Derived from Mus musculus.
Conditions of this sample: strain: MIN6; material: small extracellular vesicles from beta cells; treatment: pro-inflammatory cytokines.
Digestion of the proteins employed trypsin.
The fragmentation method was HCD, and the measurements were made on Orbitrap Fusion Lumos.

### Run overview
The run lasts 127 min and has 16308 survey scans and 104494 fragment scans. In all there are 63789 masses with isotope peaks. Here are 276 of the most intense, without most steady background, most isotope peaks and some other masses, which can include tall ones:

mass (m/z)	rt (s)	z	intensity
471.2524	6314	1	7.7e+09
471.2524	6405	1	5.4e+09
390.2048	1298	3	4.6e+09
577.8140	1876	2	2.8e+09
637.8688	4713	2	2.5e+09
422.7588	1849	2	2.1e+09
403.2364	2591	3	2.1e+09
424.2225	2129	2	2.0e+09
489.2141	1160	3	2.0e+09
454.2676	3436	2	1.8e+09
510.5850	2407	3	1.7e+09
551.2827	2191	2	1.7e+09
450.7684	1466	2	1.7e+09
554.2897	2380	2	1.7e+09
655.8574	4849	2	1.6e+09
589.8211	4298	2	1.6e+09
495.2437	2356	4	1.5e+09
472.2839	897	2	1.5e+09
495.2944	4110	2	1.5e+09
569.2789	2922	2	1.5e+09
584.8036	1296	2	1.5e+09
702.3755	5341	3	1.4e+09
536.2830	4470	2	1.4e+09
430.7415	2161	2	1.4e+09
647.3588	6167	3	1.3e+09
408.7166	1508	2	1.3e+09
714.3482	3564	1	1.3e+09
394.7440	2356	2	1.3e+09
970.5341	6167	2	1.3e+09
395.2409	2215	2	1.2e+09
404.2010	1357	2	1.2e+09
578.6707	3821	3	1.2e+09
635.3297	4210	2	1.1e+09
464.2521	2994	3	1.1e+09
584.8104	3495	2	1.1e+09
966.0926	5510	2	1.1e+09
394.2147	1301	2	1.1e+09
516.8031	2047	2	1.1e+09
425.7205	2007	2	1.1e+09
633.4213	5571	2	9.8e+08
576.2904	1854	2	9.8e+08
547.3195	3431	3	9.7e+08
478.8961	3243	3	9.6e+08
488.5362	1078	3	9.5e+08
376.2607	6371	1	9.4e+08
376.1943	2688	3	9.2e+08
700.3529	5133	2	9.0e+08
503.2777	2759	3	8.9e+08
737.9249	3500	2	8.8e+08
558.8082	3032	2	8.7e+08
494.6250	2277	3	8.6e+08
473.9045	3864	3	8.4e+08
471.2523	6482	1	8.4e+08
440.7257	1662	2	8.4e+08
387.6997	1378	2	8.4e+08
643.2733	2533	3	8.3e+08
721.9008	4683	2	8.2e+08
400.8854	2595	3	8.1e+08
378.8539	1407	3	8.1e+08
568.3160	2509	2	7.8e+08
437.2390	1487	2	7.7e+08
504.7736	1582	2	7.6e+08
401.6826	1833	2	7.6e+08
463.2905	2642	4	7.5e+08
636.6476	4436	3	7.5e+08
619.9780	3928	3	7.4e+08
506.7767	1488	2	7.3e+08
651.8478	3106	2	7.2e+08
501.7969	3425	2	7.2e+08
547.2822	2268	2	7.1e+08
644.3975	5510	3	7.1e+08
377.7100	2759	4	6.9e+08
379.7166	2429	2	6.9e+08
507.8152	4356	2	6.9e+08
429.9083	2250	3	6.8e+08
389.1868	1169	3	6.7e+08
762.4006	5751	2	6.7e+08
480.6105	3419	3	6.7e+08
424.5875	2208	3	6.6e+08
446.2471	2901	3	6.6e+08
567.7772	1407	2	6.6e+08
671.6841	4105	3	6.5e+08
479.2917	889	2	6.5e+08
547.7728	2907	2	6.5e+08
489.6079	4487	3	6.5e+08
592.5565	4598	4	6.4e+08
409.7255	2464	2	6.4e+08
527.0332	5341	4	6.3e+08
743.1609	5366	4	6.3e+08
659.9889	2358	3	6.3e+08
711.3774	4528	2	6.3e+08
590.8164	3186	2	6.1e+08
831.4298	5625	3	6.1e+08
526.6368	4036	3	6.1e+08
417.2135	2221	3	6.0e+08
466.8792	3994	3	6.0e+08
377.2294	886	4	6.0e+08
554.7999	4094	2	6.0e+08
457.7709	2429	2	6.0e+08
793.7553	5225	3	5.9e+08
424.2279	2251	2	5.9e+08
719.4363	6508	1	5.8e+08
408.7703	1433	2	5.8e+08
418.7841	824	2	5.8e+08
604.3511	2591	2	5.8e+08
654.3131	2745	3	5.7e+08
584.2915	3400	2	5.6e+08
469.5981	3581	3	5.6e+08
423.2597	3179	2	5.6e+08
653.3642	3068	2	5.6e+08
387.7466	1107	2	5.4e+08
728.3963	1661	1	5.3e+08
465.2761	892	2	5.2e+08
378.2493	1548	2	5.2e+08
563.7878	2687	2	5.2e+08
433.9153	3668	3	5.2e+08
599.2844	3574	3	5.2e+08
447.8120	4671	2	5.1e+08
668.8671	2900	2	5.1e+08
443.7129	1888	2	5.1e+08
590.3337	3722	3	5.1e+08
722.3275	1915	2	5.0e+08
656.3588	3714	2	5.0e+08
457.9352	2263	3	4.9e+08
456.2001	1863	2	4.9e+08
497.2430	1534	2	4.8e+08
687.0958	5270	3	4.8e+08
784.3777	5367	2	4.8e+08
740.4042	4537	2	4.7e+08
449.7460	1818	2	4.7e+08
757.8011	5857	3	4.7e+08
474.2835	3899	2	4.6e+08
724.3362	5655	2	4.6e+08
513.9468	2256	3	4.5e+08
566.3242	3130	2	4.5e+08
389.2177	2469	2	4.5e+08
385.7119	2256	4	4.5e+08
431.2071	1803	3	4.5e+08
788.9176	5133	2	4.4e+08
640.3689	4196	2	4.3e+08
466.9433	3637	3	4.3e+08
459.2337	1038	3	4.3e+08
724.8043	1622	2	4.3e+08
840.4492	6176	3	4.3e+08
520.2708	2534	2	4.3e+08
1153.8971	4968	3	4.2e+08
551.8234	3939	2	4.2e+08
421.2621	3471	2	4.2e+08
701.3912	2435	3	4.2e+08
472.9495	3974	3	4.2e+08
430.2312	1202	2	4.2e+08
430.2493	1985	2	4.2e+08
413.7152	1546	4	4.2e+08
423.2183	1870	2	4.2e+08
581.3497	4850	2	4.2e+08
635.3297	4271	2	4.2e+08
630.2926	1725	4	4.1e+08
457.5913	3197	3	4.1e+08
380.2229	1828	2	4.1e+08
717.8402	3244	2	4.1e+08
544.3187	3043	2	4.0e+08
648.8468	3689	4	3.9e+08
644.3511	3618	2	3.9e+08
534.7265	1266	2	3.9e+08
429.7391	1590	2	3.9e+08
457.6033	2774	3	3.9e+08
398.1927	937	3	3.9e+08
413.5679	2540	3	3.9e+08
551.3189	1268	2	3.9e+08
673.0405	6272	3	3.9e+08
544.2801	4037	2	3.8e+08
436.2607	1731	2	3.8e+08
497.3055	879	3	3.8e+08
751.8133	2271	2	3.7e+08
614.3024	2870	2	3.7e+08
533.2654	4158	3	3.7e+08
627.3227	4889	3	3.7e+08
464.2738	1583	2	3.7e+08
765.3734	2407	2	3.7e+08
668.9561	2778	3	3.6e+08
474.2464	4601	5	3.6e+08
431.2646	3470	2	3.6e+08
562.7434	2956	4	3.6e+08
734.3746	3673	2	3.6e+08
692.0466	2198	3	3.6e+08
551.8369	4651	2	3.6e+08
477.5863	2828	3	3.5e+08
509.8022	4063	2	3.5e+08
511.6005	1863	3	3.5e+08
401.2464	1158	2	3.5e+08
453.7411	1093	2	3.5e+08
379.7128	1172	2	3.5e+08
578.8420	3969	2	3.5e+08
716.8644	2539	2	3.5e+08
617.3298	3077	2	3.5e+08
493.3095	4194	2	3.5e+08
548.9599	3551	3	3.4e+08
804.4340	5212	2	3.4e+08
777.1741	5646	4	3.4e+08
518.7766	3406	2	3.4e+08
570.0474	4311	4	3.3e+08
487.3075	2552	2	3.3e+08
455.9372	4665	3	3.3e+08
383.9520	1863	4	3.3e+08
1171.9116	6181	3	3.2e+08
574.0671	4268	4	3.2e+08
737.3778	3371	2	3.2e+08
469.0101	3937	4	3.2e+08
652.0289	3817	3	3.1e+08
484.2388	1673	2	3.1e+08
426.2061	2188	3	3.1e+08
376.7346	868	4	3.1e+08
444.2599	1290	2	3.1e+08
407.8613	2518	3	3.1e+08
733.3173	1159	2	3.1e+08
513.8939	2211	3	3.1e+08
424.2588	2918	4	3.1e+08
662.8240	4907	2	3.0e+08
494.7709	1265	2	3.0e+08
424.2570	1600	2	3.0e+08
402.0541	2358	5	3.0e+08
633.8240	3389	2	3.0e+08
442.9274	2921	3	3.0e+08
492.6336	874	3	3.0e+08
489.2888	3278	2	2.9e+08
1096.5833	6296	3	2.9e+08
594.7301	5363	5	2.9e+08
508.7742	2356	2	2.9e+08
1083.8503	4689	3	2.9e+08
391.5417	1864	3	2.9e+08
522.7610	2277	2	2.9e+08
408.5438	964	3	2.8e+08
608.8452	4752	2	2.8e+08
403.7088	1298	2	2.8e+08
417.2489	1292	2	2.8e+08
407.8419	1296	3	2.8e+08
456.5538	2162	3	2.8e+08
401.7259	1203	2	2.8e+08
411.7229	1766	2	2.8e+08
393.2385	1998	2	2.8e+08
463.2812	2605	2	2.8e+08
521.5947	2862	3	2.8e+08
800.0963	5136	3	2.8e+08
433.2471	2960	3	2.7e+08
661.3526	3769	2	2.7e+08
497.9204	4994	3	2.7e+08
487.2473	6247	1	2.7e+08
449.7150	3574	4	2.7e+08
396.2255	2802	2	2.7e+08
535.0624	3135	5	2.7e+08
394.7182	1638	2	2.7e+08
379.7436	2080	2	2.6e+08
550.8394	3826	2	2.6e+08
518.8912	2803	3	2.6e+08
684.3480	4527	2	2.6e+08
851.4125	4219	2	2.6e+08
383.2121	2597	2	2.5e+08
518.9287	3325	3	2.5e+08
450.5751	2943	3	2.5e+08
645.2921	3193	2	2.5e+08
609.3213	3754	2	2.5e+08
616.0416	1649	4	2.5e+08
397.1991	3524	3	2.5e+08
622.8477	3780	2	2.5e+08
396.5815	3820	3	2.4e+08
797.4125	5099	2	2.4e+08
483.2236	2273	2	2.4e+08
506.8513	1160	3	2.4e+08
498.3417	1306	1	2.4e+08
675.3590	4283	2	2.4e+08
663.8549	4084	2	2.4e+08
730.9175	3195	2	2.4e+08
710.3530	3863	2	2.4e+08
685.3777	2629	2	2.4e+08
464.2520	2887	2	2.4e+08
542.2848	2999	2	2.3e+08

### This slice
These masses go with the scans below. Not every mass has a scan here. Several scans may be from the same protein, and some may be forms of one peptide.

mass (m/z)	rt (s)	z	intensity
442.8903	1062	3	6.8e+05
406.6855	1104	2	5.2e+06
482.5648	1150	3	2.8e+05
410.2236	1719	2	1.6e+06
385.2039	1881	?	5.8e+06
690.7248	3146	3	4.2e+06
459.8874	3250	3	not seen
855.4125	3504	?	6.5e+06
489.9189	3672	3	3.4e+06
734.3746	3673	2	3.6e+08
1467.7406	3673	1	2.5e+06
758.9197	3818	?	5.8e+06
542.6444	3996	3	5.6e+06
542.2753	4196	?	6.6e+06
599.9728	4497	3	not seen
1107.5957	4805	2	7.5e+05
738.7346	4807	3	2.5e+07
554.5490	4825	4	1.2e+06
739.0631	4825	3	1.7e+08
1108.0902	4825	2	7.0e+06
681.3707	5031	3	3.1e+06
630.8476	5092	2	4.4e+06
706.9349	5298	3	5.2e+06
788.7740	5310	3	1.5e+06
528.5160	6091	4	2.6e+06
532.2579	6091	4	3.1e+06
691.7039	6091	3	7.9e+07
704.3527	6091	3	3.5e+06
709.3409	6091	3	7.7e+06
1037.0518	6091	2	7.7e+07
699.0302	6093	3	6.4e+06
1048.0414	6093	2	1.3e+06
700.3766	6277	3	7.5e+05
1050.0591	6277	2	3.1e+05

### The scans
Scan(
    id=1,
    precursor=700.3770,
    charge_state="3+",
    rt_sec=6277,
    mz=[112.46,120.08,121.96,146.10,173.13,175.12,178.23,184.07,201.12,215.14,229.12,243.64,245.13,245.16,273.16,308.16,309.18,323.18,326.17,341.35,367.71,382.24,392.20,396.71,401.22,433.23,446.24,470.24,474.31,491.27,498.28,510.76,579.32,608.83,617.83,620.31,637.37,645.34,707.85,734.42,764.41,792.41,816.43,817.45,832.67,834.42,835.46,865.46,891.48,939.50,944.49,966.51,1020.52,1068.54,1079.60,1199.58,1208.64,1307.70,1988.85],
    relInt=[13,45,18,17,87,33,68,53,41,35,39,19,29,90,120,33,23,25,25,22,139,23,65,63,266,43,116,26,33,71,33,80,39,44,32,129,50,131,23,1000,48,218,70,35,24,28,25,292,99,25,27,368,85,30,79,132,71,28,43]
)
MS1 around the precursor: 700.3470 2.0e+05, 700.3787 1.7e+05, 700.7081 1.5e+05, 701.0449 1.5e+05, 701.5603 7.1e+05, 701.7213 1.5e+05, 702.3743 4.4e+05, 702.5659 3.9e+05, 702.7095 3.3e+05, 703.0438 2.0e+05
Peak labels: 175.12 y1; 474.31 y4; 637.37 y5; 734.42 y6; 367.71 y6²⁺; 865.46 y7; 433.23 y7²⁺; 966.51 y8; 1079.60 y9; 1208.64 y10; 1307.70 y11; 273.16 b2; 401.22 b3; 498.28 b4; 645.34 b5; 792.41 b6; 891.48 b7; 1020.52 b8; 245.16 a2; 201.12 internal VE-CO; 215.14 internal LT; 229.12 internal VE; 245.13 internal PF; 392.20 internal PFF; 491.27 internal PFFV; 620.31 internal PFFVE; 120.08 imm(F)
Candidate: (+26)-VFQPFFVELTMPYSVIR, 85%

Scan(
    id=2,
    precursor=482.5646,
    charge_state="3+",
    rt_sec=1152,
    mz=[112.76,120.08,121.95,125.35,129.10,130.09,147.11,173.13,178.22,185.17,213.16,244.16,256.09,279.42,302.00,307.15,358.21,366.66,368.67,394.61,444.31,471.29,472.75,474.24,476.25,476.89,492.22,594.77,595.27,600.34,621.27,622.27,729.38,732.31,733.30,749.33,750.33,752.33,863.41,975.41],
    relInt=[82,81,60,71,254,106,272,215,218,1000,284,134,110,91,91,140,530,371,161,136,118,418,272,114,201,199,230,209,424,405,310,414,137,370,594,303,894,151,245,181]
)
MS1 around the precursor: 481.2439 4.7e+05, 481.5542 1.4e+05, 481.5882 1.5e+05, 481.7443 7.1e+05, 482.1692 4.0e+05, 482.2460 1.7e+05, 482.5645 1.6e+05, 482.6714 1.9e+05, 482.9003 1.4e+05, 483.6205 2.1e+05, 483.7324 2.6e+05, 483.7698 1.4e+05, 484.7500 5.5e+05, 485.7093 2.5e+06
Peak labels: 147.11 y1; 244.16 y2; 358.21 y4; 471.29 y5; 600.34 y6; 729.38 y7; 129.10 b2²⁺; 975.41 b8; 130.09 y1-NH3; 476.89 precursor-NH3³⁺
Candidate: KKDDDDEEIGGPK, 99%

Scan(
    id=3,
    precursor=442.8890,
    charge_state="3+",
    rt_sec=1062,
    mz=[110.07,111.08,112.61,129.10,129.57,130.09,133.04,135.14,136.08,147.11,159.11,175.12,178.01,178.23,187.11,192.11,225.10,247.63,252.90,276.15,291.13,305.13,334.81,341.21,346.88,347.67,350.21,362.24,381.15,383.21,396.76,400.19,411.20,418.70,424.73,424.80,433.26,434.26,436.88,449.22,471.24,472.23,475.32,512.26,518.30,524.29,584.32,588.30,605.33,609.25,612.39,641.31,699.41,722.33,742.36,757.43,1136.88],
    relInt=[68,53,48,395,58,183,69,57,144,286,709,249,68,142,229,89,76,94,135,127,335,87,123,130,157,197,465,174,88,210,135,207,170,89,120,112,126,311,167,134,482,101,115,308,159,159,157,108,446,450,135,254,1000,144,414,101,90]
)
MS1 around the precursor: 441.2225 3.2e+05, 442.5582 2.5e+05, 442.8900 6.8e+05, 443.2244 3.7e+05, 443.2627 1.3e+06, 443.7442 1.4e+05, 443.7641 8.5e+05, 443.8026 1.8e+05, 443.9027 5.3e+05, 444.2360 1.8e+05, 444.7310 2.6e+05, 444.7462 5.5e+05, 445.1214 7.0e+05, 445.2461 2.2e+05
Peak labels: 147.11 y1; 276.15 y2; 518.30 y4; 605.33 y5; 449.22 b3; 609.25 b4; 305.13 b4²⁺; 722.33 b5; 129.10 y1-H2O; 130.09 y1-NH3; 588.30 y5-NH3; 436.88 precursor-H2O³⁺; 133.04 imm(C(cam)); 136.08 imm(Y)
Candidate: YREC(cam)LSNKEK, 99%

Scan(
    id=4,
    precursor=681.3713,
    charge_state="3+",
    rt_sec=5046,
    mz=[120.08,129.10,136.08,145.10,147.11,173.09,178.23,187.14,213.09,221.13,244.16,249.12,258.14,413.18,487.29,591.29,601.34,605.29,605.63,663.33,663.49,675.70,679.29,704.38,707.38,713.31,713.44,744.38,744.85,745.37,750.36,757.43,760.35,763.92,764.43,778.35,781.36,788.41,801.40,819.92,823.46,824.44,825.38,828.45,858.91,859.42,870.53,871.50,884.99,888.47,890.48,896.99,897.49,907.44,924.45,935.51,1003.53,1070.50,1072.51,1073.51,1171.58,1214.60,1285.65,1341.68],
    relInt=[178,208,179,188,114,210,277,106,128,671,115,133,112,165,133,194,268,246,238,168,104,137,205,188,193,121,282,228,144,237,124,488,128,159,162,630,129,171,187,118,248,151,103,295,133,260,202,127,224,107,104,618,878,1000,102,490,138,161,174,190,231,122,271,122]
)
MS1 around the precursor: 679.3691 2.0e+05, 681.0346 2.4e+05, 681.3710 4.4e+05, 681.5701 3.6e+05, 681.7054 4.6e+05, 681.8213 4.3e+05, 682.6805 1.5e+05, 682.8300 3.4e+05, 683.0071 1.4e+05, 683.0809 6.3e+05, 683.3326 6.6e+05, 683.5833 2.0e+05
Peak labels: 591.29 y5; 704.38 y6; 1003.53 y9; 1285.65 y12; 707.38 y13²⁺; 763.92 y14²⁺; 828.45 y15²⁺; 884.99 y16²⁺; 935.51 y17²⁺; 173.09 b2; 819.92 y15-NH3²⁺; 145.10 a2; 675.70 precursor-NH3³⁺; 764.43 y14²⁺+i
Candidate: TATLEIKGPQADLIDAVMR, 98%
Looks chimeric with: TFFYLRDEVLGVNIQAR, 3+, precursor 681.04. Ions: 249.12 b2; 601.34 y5; 757.43 y7; 1072.51 b8; 1171.58 b9; 1341.68 b11

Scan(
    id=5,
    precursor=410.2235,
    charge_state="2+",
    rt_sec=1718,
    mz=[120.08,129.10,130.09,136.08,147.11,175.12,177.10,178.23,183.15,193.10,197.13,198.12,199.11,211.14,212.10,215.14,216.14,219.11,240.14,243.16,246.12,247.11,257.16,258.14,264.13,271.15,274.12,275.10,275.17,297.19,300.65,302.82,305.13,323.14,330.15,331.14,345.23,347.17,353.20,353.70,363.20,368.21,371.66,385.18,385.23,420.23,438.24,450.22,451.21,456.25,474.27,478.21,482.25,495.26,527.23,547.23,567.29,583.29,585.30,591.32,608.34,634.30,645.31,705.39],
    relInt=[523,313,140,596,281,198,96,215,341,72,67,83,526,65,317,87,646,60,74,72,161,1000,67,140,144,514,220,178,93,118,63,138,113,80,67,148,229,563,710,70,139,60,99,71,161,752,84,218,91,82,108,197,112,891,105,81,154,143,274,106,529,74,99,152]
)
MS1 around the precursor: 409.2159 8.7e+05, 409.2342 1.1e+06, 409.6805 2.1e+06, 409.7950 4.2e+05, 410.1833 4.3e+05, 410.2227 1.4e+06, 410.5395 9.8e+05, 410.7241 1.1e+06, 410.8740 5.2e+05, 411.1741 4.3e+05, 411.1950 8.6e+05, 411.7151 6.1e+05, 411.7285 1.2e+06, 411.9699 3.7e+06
Peak labels: 147.11 y1; 275.17 y2; 438.24 y3; 495.26 y4; 608.34 y5; 705.39 y6; 353.20 y6²⁺; 212.10 b3; 129.10 y1-H2O; 130.09 y1-NH3; 257.16 y2-H2O; 258.14 y2-NH3; 420.23 y3-H2O; 591.32 y5-NH3; 136.08 imm(Y)
Candidate: GGPLGYQK, 99%

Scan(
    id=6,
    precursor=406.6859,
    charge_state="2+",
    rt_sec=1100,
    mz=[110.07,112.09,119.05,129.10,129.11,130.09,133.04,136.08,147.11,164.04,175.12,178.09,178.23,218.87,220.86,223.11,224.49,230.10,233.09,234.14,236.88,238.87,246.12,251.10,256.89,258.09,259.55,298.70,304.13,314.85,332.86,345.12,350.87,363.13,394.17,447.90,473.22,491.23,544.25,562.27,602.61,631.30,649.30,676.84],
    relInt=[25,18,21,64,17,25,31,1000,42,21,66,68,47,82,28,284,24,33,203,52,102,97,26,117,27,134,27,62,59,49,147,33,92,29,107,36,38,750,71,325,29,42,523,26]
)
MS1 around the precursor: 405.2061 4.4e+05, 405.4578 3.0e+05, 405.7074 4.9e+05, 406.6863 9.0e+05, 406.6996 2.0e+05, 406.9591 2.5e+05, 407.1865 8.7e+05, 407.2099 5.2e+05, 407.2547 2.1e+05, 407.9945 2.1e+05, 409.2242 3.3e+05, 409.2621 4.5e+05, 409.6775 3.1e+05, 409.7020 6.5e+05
Peak labels: 147.11 y1; 234.14 y2; 394.17 y3; 491.23 y4; 246.12 y4²⁺; 562.27 y5; 649.30 y6; 251.10 b2; 129.10 y1-H2O; 130.09 y1-NH3; 473.22 y4-H2O; 544.25 y5-H2O; 631.30 y6-H2O; 233.09 b2-H2O; 304.13 b3-H2O; 223.11 a2; 230.10 internal PC(cam)-CO; 258.09 internal PC(cam); 345.12 internal PC(cam)S; 133.04 imm(C(cam)); 136.08 imm(Y)
Candidate: YSAPC(cam)SK, 99%

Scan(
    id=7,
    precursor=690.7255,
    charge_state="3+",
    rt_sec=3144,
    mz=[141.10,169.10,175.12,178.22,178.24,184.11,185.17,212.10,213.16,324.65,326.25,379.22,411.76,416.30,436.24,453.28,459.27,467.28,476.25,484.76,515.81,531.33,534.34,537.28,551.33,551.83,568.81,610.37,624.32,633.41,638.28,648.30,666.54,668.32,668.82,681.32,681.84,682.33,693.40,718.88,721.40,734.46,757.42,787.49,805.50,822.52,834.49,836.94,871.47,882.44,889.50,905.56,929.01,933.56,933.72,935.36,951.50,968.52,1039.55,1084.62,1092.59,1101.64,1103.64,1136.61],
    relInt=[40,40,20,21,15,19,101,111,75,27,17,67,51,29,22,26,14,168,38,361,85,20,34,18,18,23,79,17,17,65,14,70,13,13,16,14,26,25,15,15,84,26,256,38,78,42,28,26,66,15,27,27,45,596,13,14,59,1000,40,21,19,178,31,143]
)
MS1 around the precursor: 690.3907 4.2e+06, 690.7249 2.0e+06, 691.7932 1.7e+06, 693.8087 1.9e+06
Peak labels: none
Candidate: no peptide assigned

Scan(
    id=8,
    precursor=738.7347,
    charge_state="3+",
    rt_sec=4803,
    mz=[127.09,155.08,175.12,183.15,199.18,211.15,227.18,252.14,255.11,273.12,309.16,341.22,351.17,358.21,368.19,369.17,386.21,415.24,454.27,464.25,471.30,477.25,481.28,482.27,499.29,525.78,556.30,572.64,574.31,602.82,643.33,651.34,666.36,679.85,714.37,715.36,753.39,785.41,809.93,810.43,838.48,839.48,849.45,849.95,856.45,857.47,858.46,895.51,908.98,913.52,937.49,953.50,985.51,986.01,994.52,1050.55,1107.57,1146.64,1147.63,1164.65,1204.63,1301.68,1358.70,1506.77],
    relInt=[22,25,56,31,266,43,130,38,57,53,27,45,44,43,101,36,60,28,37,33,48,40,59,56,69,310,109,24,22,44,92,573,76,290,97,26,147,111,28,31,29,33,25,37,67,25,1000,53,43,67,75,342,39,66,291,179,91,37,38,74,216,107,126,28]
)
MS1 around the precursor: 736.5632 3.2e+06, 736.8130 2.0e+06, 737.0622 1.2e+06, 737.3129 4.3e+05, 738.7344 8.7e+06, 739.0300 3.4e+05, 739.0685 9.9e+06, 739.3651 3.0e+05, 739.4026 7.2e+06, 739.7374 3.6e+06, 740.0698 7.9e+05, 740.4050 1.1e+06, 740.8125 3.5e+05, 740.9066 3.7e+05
Peak labels: 175.12 y1; 556.30 y4; 643.33 y5; 714.37 y6; 785.41 y7; 953.50 y9; 477.25 y9²⁺; 1050.55 y10; 525.78 y10²⁺; 1107.57 y11; 1204.63 y12; 602.82 y12²⁺; 1301.68 y13; 651.34 y13²⁺; 1358.70 y14; 679.85 y14²⁺; 753.39 y15²⁺; 809.93 y16²⁺; 858.46 y17²⁺; 908.98 y18²⁺; 937.49 y19²⁺; 994.52 y20²⁺; 227.18 b2; 341.22 b3; 499.29 b5; 913.52 b9; 1164.65 b12; 849.45 y17-H2O²⁺; 985.51 y20-H2O²⁺; 986.01 y20-NH3²⁺; 481.28 b5-H2O; 482.27 b5-NH3; 838.48 b8-H2O; 895.51 b9-H2O; 1146.64 b12-H2O; 1147.63 b12-NH3; 199.18 a2; 471.30 a5; 127.09 internal GP-CO; 155.08 internal GP; 183.15 internal PL-CO; 211.15 internal PL; 252.14 internal GPP; 255.11 internal NGT-H2O; 273.12 internal NGT; 309.16 internal GPPG; 358.21 internal PLF; 386.21 internal LNGT; 415.24 internal PLFG; 810.43 y16²⁺+i; 849.95 y17-H2O²⁺+i
Candidate: LLNGTPLFGPPGPPAAASPFHR, 99%

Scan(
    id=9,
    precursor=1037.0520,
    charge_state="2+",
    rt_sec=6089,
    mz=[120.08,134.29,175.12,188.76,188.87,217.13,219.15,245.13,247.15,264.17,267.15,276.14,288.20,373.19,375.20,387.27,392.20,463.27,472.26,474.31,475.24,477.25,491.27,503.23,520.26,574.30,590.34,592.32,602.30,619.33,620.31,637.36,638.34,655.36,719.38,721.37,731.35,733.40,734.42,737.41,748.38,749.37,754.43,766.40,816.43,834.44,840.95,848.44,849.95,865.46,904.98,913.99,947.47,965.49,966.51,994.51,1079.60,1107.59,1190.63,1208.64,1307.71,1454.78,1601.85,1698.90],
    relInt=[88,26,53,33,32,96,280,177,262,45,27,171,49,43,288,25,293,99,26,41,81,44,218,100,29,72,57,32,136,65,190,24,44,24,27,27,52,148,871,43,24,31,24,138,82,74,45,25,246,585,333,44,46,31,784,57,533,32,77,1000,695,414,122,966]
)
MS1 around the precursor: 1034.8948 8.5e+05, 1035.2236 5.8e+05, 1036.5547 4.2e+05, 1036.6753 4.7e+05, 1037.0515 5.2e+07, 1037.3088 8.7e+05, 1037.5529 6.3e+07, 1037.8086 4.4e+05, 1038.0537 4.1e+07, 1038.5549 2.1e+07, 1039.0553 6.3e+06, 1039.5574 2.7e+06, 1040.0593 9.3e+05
Relative to scan 1, the neutral mass is about 26.02 Da lighter. Shared peaks include that scan's y1, y4, y5, y6, y8, y9 and y11. Moved by the same mass: scan 1's b2 to 247.15, b3 to 375.20, b4 to 472.26, b5 to 619.33, b6 to 766.40.
Peak labels: 175.12 y1; 288.20 y2; 387.27 y3; 474.31 y4; 637.36 y5; 734.42 y6; 966.51 y8; 1079.60 y9; 1307.71 y11; 1454.78 y12; 1601.85 y13; 1698.90 y14; 849.95 y14²⁺; 913.99 y15²⁺; 247.15 b2; 375.20 b3; 472.26 b4; 619.33 b5; 766.40 b6; 865.46 b7; 994.51 b8; 1107.59 b9; 1208.64 b10; 719.38 y12-NH3²⁺; 840.95 y14-H2O²⁺; 904.98 y15-H2O²⁺; 602.30 b5-NH3; 749.37 b6-NH3; 848.44 b7-NH3; 1190.63 b10-H2O; 219.15 a2; 217.13 internal PF-CO; 245.13 internal PF; 276.14 internal FQ; 373.19 internal FQP; 392.20 internal PFF; 491.27 internal PFFV; 520.26 internal FQPF; 620.31 internal PFFVE; 733.40 internal PFFVEL; 120.08 imm(F)
Candidate: VFQPFFVELTMPYSVIR, 99%

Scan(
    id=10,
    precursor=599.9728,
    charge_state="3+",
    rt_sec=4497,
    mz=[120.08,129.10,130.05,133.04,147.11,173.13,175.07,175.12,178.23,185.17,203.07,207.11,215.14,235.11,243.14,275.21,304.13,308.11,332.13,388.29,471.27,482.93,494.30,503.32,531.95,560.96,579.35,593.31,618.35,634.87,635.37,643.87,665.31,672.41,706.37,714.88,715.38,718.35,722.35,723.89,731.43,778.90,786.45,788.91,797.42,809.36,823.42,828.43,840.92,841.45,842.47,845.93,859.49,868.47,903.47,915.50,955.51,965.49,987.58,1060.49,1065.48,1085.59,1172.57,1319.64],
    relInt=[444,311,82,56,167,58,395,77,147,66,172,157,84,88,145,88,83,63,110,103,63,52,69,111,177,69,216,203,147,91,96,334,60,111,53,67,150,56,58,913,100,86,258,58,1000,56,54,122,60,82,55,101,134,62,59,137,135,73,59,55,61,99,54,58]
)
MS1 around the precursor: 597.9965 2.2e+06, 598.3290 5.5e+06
Peak labels: 147.11 y1; 706.37 y12²⁺; 828.43 b7; 915.50 b8; 129.10 y1-H2O; 243.14 y4-H2O²⁺
Candidate: EEQLSLKSNHEQEVK, 25%

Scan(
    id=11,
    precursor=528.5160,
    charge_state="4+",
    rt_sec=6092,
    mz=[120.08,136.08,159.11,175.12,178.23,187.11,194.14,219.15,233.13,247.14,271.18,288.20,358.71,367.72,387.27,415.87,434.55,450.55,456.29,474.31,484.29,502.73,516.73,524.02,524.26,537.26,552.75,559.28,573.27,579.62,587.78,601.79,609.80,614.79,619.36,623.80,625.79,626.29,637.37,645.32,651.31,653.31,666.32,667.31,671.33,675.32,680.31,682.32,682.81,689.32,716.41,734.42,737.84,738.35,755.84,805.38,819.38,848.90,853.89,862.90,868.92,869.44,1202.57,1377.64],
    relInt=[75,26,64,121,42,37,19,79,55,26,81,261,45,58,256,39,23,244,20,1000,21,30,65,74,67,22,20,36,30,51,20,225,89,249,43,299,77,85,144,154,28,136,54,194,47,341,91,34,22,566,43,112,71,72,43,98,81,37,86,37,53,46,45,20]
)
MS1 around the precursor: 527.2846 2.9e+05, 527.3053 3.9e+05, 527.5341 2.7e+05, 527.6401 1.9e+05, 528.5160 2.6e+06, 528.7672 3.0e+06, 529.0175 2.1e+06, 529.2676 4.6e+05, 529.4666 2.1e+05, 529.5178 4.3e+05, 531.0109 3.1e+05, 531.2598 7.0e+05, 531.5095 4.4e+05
Peak labels: none
Candidate: unknown

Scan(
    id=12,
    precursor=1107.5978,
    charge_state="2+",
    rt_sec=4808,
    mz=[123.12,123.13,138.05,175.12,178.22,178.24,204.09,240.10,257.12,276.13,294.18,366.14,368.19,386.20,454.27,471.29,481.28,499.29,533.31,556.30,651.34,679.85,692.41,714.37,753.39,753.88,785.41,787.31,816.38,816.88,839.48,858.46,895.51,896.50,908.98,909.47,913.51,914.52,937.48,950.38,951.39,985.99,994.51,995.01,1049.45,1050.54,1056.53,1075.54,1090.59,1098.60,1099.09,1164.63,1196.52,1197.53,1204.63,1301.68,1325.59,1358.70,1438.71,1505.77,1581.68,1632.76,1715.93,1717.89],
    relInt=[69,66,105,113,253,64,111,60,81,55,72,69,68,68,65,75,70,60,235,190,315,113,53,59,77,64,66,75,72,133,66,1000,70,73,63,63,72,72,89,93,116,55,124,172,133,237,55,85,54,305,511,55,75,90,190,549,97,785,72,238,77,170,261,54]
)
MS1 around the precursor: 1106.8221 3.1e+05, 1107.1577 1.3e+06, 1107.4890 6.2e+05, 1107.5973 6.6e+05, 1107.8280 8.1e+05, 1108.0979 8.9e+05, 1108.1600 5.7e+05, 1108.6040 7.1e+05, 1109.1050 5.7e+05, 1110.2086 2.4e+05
The same neutral mass as scan 8, in a different charge state and at about the same time. Recurring here: scan 8's y13²⁺, y14, y14²⁺, y15²⁺, y17²⁺, y18²⁺, y19²⁺ and y20²⁺.
Peak labels: 175.12 y1; 556.30 y4; 714.37 y6; 785.41 y7; 1050.54 y10; 1204.63 y12; 1301.68 y13; 651.34 y13²⁺; 1358.70 y14; 679.85 y14²⁺; 1505.77 y15; 753.39 y15²⁺; 1715.93 y17; 858.46 y17²⁺; 908.98 y18²⁺; 937.48 y19²⁺; 994.51 y20²⁺; 499.29 b5; 913.51 b9; 1164.63 b12; 985.99 y20-NH3²⁺; 481.28 b5-H2O; 692.41 b7-NH3; 839.48 b8-NH3; 895.51 b9-H2O; 896.50 b9-NH3; 1090.59 b11-NH3; 471.29 a5; 1098.60 precursor-H2O²⁺; 1099.09 precursor-NH3²⁺; 386.20 internal LNGT; 914.52 b9+i; 995.01 y20²⁺+i
Candidate: LLNGTPLFGPPGPPAAASPFHR, 99%

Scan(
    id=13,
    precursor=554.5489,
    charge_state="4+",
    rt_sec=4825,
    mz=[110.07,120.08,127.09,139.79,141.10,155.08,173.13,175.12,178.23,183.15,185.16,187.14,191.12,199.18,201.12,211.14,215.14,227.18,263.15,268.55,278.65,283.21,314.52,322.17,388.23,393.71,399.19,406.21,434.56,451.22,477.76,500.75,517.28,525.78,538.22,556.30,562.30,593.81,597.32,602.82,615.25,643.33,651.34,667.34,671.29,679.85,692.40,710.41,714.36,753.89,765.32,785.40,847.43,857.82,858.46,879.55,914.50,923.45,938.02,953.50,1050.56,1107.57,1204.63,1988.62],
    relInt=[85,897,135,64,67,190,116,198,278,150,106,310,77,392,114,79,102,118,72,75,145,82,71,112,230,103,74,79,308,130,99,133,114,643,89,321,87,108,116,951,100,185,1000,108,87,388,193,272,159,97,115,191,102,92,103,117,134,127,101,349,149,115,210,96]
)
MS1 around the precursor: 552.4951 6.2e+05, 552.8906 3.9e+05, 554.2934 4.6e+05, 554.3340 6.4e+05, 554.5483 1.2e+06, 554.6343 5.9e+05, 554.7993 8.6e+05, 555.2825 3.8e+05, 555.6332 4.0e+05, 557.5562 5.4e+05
Relative to scan 8, the neutral mass is about 0.98 Da heavier. Shared peaks include scan 8's y10, y10²⁺, y11, y12, y12²⁺, y13²⁺, y14²⁺ and y17²⁺. Shifted by that mass: that scan's b9 to 914.50.
Peak labels: 175.12 y1; 556.30 y4; 278.65 y4²⁺; 643.33 y5; 322.17 y5²⁺; 714.36 y6; 785.40 y7; 953.50 y9; 1050.56 y10; 525.78 y10²⁺; 1107.57 y11; 1204.63 y12; 602.82 y12²⁺; 651.34 y13²⁺; 434.56 y13³⁺; 679.85 y14²⁺; 858.46 y17²⁺; 227.18 b2; 597.32 b6; 710.41 b7; 914.50 b9; 593.81 y12-H2O²⁺; 692.40 b7-H2O; 199.18 a2; 127.09 internal GP-CO; 155.08 internal GP; 183.15 internal PL-CO; 211.14 internal PL; 110.07 imm(H); 120.08 imm(F)
Candidate: LLN(deam)GTPLFGPPGPPAAASPFHR, 95%

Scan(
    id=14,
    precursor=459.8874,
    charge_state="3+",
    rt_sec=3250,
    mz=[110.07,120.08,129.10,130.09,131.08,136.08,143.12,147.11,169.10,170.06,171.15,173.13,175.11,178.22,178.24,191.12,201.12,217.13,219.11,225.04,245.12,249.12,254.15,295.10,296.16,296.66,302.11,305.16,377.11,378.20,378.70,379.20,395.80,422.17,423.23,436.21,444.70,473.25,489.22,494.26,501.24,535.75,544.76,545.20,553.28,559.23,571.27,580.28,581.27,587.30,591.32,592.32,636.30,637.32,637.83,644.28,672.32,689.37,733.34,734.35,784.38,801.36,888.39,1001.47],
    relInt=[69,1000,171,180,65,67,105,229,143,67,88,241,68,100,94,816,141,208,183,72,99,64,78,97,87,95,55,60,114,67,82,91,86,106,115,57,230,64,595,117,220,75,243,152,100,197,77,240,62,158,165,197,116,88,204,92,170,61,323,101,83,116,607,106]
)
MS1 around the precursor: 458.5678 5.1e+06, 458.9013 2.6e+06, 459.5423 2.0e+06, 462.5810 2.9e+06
Peak labels: 147.11 y1; 422.17 y3; 559.23 y4; 672.32 y5; 801.36 y6; 888.39 y7; 444.70 y7²⁺; 1001.47 y8; 501.24 y8²⁺; 544.76 y9²⁺; 580.28 y10²⁺; 436.21 y11³⁺; 219.11 b2; 129.10 y1-H2O; 130.09 y1-NH3; 245.12 y2-NH3; 535.75 y9-H2O²⁺; 571.27 y10-H2O²⁺; 191.12 a2; 173.13 internal SL-CO; 201.12 internal SL; 110.07 imm(H); 120.08 imm(F)
Candidate: AFASLSELHC(cam)DK, 99%

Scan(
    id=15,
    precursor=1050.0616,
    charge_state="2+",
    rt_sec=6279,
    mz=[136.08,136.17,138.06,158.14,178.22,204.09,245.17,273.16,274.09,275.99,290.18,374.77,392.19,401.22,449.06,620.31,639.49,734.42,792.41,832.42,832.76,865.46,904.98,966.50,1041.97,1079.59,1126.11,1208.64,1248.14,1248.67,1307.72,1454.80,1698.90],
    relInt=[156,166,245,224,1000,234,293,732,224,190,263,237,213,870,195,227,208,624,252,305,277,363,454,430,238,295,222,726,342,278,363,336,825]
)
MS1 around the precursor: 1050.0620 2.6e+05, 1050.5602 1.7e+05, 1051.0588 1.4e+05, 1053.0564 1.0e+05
Same neutral mass as scan 1, in a different charge state and at about the same time. The peaks in common include that scan's b3, b6, y6, y7, y8, y9, y10 and y11.
Peak labels: 734.42 y6; 865.46 y7; 966.50 y8; 1079.59 y9; 1208.64 y10; 1307.72 y11; 1454.80 y12; 1698.90 y14; 273.16 b2; 401.22 b3; 792.41 b6; 904.98 y15-H2O²⁺; 245.17 a2; 620.31 internal PFFVE; 136.08 imm(Y)
Candidate: (+26)-VFQPFFVELTMPYSVIR, 90%

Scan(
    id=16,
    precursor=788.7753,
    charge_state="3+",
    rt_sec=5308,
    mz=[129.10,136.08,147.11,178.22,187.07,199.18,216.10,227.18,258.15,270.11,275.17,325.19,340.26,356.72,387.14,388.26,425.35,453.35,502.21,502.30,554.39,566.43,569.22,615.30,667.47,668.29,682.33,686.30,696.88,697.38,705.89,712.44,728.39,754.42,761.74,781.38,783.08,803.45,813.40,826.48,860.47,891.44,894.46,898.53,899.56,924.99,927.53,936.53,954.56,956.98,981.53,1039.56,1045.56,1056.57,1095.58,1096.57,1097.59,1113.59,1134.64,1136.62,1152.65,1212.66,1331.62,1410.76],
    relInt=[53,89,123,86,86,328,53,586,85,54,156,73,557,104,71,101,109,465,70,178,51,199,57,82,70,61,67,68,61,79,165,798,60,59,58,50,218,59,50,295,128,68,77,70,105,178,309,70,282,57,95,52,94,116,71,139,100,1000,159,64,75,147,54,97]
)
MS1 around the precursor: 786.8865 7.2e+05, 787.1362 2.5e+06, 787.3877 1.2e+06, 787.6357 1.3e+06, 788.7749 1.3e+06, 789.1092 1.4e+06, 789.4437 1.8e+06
Peak labels: 147.11 y1; 275.17 y2; 388.26 y3; 502.30 y4; 712.44 y6; 356.72 y6²⁺; 826.48 y7; 927.53 y8; 1056.57 y9; 1113.59 y10; 1212.66 y11; 1410.76 y13; 705.89 y13²⁺; 227.18 b2; 340.26 b3; 453.35 b4; 566.43 b5; 667.47 b6; 954.56 b9; 1152.65 b11; 129.10 y1-H2O; 258.15 y2-NH3; 1095.58 y10-H2O; 1096.57 y10-NH3; 696.88 y13-H2O²⁺; 697.38 y13-NH3²⁺; 891.44 y17-NH3²⁺; 936.53 b9-H2O; 1134.64 b11-H2O; 199.18 a2; 425.35 a4; 187.07 internal GE; 216.10 internal TN; 270.11 internal GDP; 325.19 internal NPL
Candidate: LIILLTDGDPTVGETNPLNIQK, 99%

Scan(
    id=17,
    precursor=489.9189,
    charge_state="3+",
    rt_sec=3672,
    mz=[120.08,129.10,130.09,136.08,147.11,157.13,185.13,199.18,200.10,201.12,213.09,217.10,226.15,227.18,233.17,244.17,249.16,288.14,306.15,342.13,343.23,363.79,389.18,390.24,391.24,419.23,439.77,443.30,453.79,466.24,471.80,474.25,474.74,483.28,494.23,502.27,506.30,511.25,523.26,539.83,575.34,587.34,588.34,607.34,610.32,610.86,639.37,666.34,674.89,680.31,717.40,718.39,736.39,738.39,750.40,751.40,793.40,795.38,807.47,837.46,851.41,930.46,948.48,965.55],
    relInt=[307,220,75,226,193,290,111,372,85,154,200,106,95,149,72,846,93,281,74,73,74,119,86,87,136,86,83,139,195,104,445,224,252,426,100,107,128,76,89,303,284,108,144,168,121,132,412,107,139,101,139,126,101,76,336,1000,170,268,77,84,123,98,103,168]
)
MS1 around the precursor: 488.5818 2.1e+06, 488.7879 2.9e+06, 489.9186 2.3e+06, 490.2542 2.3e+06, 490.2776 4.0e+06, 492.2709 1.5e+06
Peak labels: 147.11 y1; 244.17 y2; 343.23 y3; 506.30 y4; 607.34 y5; 736.39 y6; 851.41 y7; 948.48 y8; 474.74 y8²⁺; 306.15 b3; 419.23 b4; 129.10 y1-H2O; 130.09 y1-NH3; 226.15 y2-H2O; 930.46 y8-H2O; 217.10 b2-H2O; 288.14 b3-H2O; 502.27 b5-H2O; 391.24 a4; 342.13 internal PDE; 120.08 imm(F); 136.08 imm(Y)
Candidate: FSALTPDETYVPK, 99%

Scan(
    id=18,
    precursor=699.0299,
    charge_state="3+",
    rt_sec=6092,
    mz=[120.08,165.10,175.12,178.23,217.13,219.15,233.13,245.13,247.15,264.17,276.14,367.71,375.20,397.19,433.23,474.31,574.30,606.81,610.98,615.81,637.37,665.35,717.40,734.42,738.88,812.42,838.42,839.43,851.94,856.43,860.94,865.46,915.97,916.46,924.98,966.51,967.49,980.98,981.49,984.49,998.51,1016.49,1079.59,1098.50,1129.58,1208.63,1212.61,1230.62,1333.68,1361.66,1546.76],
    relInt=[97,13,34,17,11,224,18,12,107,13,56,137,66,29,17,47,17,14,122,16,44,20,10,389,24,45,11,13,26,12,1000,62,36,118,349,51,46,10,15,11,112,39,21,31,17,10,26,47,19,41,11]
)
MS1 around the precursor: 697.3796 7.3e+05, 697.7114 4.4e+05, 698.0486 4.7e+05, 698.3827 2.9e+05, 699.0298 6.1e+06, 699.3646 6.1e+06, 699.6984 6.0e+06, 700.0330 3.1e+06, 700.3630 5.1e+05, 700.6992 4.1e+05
Relative to scan 9, this peptide measures about 21.98 Da heavier. The peaks in common include scan 9's b3, b7, y1, y4, y5, y6, y8 and y9. Moved by the same mass, divided by the ion's charge: scan 9's b8 to 1016.49, b9 to 1129.58, b10 to 1230.62, y14²⁺ to 860.94, y15²⁺ to 924.98.
Peak labels: 175.12 y1; 474.31 y4; 637.37 y5; 734.42 y6; 367.71 y6²⁺; 433.23 y7²⁺; 966.51 y8; 1079.59 y9; 615.81 y10²⁺; 665.35 y11²⁺; 738.88 y12²⁺; 812.42 y13²⁺; 860.94 y14²⁺; 574.30 y14³⁺; 924.98 y15²⁺; 998.51 y16²⁺; 247.15 b2; 375.20 b3; 865.46 b7; 1016.49 b8; 1129.58 b9; 1230.62 b10; 1361.66 b11; 717.40 y6-NH3; 606.81 y10-H2O²⁺; 851.94 y14-H2O²⁺; 915.97 y15-H2O²⁺; 916.46 y15-NH3²⁺; 1212.61 b10-H2O; 219.15 a2; 1333.68 a11; 217.13 internal PF-CO; 245.13 internal PF; 276.14 internal FQ; 120.08 imm(F)
Candidate: VFQPFFVELTMPYSVIR, carrying a sodium ion in place of a proton (+21.982 Da) at an undetermined site, 90%

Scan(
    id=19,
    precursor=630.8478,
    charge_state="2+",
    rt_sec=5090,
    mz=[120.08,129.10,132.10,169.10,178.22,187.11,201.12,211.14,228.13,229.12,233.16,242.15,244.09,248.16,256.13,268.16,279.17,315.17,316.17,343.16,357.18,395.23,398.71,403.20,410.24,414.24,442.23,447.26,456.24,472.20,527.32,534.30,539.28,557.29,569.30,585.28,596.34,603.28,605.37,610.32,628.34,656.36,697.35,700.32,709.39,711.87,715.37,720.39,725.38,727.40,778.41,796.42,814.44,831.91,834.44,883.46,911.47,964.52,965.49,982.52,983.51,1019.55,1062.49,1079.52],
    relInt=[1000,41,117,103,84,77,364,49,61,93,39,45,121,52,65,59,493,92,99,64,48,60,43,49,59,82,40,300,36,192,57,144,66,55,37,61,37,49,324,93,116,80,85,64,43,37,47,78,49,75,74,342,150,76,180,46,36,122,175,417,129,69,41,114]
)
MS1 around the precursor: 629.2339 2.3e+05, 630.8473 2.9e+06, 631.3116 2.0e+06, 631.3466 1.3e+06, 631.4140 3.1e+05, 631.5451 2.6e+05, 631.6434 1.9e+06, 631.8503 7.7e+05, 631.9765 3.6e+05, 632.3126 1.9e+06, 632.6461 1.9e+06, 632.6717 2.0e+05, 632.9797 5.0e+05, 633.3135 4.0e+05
Peak labels: 132.10 y1; 279.17 y2; 447.26 y4; 534.30 y5; 187.11 b2; 414.24 b4; 527.32 b5; 656.36 b6; 727.40 b7; 814.44 b8; 982.52 b10; 169.10 b2-H2O; 268.16 b3-H2O; 709.39 b7-H2O; 796.42 b8-H2O; 964.52 b10-H2O; 965.49 b10-NH3; 228.13 internal VQ; 242.15 internal QL; 256.13 internal ASP; 315.17 internal SVQ; 316.17 internal PAF; 403.20 internal SPAF; 442.23 internal QLEA; 120.08 imm(F)
Candidate: VSVQLEASPAFL, 99%

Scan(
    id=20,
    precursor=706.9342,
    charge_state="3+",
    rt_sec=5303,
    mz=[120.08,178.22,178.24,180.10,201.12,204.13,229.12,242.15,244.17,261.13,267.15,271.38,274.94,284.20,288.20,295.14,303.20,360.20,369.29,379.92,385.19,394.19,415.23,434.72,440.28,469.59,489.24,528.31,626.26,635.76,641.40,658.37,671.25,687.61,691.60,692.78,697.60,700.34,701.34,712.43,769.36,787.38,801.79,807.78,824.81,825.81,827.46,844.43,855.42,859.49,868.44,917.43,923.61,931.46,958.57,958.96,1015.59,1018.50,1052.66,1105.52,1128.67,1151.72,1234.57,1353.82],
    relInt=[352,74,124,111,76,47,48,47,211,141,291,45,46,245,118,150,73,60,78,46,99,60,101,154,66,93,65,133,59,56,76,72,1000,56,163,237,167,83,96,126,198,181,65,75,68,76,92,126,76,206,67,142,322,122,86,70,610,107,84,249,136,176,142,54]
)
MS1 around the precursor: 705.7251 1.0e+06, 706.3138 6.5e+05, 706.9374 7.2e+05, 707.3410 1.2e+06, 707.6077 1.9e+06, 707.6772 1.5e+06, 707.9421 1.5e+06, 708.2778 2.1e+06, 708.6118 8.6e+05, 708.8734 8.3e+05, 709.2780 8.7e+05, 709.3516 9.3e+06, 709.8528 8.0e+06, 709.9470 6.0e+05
Peak labels: none
Candidate: unassigned
Some peaks fit a peptide that may have been co-isolated: HTFSGVASVESSSGEAFHVGK, 3+, precursor 707.34. Ions: 204.13 y2; 303.20 y3; 700.34 b7; 844.43 y8; 931.46 y9; 1018.50 y10; 1105.52 y11; 1234.57 y12

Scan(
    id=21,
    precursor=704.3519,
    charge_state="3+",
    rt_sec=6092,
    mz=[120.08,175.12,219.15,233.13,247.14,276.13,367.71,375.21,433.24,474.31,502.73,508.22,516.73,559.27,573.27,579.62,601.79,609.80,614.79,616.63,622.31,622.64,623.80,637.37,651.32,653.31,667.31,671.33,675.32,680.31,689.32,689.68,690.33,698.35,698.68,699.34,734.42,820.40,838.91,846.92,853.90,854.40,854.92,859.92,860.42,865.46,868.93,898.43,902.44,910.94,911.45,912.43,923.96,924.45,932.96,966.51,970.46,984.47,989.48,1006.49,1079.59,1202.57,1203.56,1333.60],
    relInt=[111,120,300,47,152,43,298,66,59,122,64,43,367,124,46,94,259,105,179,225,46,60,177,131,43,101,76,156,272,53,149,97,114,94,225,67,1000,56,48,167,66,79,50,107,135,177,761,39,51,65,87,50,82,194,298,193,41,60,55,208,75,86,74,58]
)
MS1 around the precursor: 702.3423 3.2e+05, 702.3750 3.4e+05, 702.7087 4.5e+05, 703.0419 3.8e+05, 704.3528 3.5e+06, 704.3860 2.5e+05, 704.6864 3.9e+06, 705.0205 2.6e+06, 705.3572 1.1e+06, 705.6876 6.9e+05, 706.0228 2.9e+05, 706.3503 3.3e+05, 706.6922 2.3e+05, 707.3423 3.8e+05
Against scan 9, the neutral mass is about 37.94 Da heavier. Shared peaks include scan 9's b3, b7, y1, y4, y5, y6, y8 and y9. Moved by the same mass, divided by the ion's charge: scan 9's y14²⁺ to 868.93, y15²⁺ to 932.96.
Peak labels: 175.12 y1; 474.31 y4; 637.37 y5; 734.42 y6; 367.71 y6²⁺; 433.24 y7²⁺; 966.51 y8; 1079.59 y9; 623.80 y10²⁺; 820.40 y13²⁺; 868.93 y14²⁺; 579.62 y14³⁺; 932.96 y15²⁺; 622.31 y15³⁺; 1006.49 y16²⁺; 671.33 y16³⁺; 247.14 b2; 375.21 b3; 865.46 b7; 614.79 y10-H2O²⁺; 859.92 y14-H2O²⁺; 860.42 y14-NH3²⁺; 923.96 y15-H2O²⁺; 924.45 y15-NH3²⁺; 219.15 a2; 698.35 precursor-H2O³⁺; 698.68 precursor-NH3³⁺; 276.13 internal FQ; 120.08 imm(F); 622.64 y15³⁺+i
Candidate: VFQPFFVELTMPYSVIR + a calcium ion in place of two protons (+37.947 Da) (site open), 90%

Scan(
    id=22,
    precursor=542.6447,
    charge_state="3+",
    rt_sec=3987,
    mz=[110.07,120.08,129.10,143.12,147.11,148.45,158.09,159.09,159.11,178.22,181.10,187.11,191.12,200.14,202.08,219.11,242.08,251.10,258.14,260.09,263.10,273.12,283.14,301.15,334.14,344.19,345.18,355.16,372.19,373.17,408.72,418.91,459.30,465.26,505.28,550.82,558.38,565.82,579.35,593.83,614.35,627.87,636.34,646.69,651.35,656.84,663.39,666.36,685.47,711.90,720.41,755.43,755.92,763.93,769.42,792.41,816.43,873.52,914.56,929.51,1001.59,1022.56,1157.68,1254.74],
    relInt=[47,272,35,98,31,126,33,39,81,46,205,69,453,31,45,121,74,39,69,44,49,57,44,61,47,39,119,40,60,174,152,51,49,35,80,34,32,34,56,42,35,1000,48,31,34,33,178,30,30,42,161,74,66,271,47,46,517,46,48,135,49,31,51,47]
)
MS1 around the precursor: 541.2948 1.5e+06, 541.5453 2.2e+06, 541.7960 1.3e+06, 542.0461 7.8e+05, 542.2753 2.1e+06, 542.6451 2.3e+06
Peak labels: 147.11 y1; 505.28 y5; 873.52 y8; 1001.59 y9; 550.82 y10²⁺; 1157.68 y11; 579.35 y11²⁺; 1254.74 y12; 627.87 y12²⁺; 663.39 y13²⁺; 720.41 y14²⁺; 763.93 y15²⁺; 187.11 b2; 301.15 b3; 372.19 b4; 1022.56 b10; 711.90 b14²⁺; 129.10 y1-H2O; 755.43 y15-NH3²⁺; 283.14 b3-H2O; 355.16 b4-NH3; 159.11 a2; 344.19 a4; 202.08 internal SN; 273.12 internal SNA; 120.08 imm(F)
Candidate: VSNAPGVQIRVPGFGK, 99%

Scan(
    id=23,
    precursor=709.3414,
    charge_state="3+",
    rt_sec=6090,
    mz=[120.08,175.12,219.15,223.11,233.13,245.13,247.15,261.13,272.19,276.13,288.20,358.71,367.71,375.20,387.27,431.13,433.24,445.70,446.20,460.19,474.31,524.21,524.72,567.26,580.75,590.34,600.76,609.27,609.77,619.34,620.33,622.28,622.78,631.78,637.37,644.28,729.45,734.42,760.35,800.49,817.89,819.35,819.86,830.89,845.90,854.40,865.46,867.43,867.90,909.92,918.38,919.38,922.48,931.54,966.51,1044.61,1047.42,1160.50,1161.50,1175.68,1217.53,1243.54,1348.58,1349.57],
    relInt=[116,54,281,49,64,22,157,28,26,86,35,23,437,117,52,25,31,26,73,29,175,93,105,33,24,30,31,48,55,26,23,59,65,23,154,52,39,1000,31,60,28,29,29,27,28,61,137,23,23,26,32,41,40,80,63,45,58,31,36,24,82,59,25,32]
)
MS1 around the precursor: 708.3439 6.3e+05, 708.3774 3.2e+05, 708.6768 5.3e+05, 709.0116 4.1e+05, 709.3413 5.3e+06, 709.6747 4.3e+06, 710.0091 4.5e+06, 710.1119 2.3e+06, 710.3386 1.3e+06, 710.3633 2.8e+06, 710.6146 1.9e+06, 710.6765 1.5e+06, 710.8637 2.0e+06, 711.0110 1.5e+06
Against scan 9, this peptide measures about 52.91 Da heavier. Shared peaks include that scan's b7, y1, y2, y3, y4, y5, y6 and y8. Shifted by that mass: that scan's b8 to 1047.42, b9 to 1160.50.
Peak labels: 175.12 y1; 288.20 y2; 387.27 y3; 474.31 y4; 637.37 y5; 734.42 y6; 367.71 y6²⁺; 433.24 y7²⁺; 966.51 y8; 247.15 b2; 375.20 b3; 865.46 b7; 1047.42 b8; 1160.50 b9; 358.71 y6-H2O²⁺; 622.28 y10-H2O²⁺; 867.90 y14-NH3²⁺; 1243.54 b10-H2O; 219.15 a2; 233.13 internal PY-CO; 245.13 internal PF; 261.13 internal PY; 276.13 internal FQ; 120.08 imm(F); 622.78 y10-H2O²⁺+i; 1161.50 b9+i
Candidate: VFQPFFVELTMPYSVIR plus an iron(III) ion in place of three protons (+52.911 Da), site not determined, 90%

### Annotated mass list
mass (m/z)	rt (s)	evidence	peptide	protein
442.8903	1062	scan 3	YREC(cam)LSNKEK	Thoc5
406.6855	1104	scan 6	YSAPC(cam)SK	-
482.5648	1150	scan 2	KKDDDDEEIGGPK	Naa15
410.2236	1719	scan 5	GGPLGYQK	-
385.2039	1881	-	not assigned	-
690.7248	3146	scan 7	not assigned	-
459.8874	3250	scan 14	AFASLSELHC(cam)DK	-
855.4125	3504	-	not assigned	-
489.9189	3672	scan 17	FSALTPDETYVPK	-
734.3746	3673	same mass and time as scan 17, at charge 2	FSALTPDETYVPK	-
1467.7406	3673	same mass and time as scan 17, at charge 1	FSALTPDETYVPK	-
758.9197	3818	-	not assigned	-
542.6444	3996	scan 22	VSNAPGVQIRVPGFGK	-
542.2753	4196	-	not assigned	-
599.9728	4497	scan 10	EEQLSLKSNHEQEVK (only a guess)	-
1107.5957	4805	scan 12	LLNGTPLFGPPGPPAAASPFHR	-
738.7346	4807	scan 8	LLNGTPLFGPPGPPAAASPFHR	-
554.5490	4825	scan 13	LLN(deam)GTPLFGPPGPPAAASPFHR	-
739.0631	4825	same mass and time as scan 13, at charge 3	LLN(deam)GTPLFGPPGPPAAASPFHR	-
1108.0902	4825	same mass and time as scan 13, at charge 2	LLN(deam)GTPLFGPPGPPAAASPFHR	-
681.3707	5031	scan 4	TATLEIKGPQADLIDAVMR	Parp9
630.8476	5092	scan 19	VSVQLEASPAFL	-
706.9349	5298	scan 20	not assigned	-
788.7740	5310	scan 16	LIILLTDGDPTVGETNPLNIQK	-
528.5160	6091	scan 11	not assigned	-
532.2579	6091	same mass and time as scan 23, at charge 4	VFQPFFVELTMPYSVIR with an iron(III) ion in place of three protons (+52.911 Da); the site is not settled	-
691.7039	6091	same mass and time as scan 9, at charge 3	VFQPFFVELTMPYSVIR	-
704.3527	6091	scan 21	VFQPFFVELTMPYSVIR + a calcium ion in place of two protons (+37.947 Da) (site open)	-
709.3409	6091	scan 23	VFQPFFVELTMPYSVIR, carrying an iron(III) ion in place of three protons (+52.911 Da) at an undetermined site	-
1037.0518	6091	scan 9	VFQPFFVELTMPYSVIR	-
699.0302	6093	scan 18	VFQPFFVELTMPYSVIR with a sodium ion in place of a proton (+21.982 Da); the site is not settled	-
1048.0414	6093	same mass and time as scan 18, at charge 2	VFQPFFVELTMPYSVIR + a sodium ion in place of a proton (+21.982 Da) (site open)	-
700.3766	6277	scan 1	(+26)-VFQPFFVELTMPYSVIR	-
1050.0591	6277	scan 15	(+26)-VFQPFFVELTMPYSVIR	-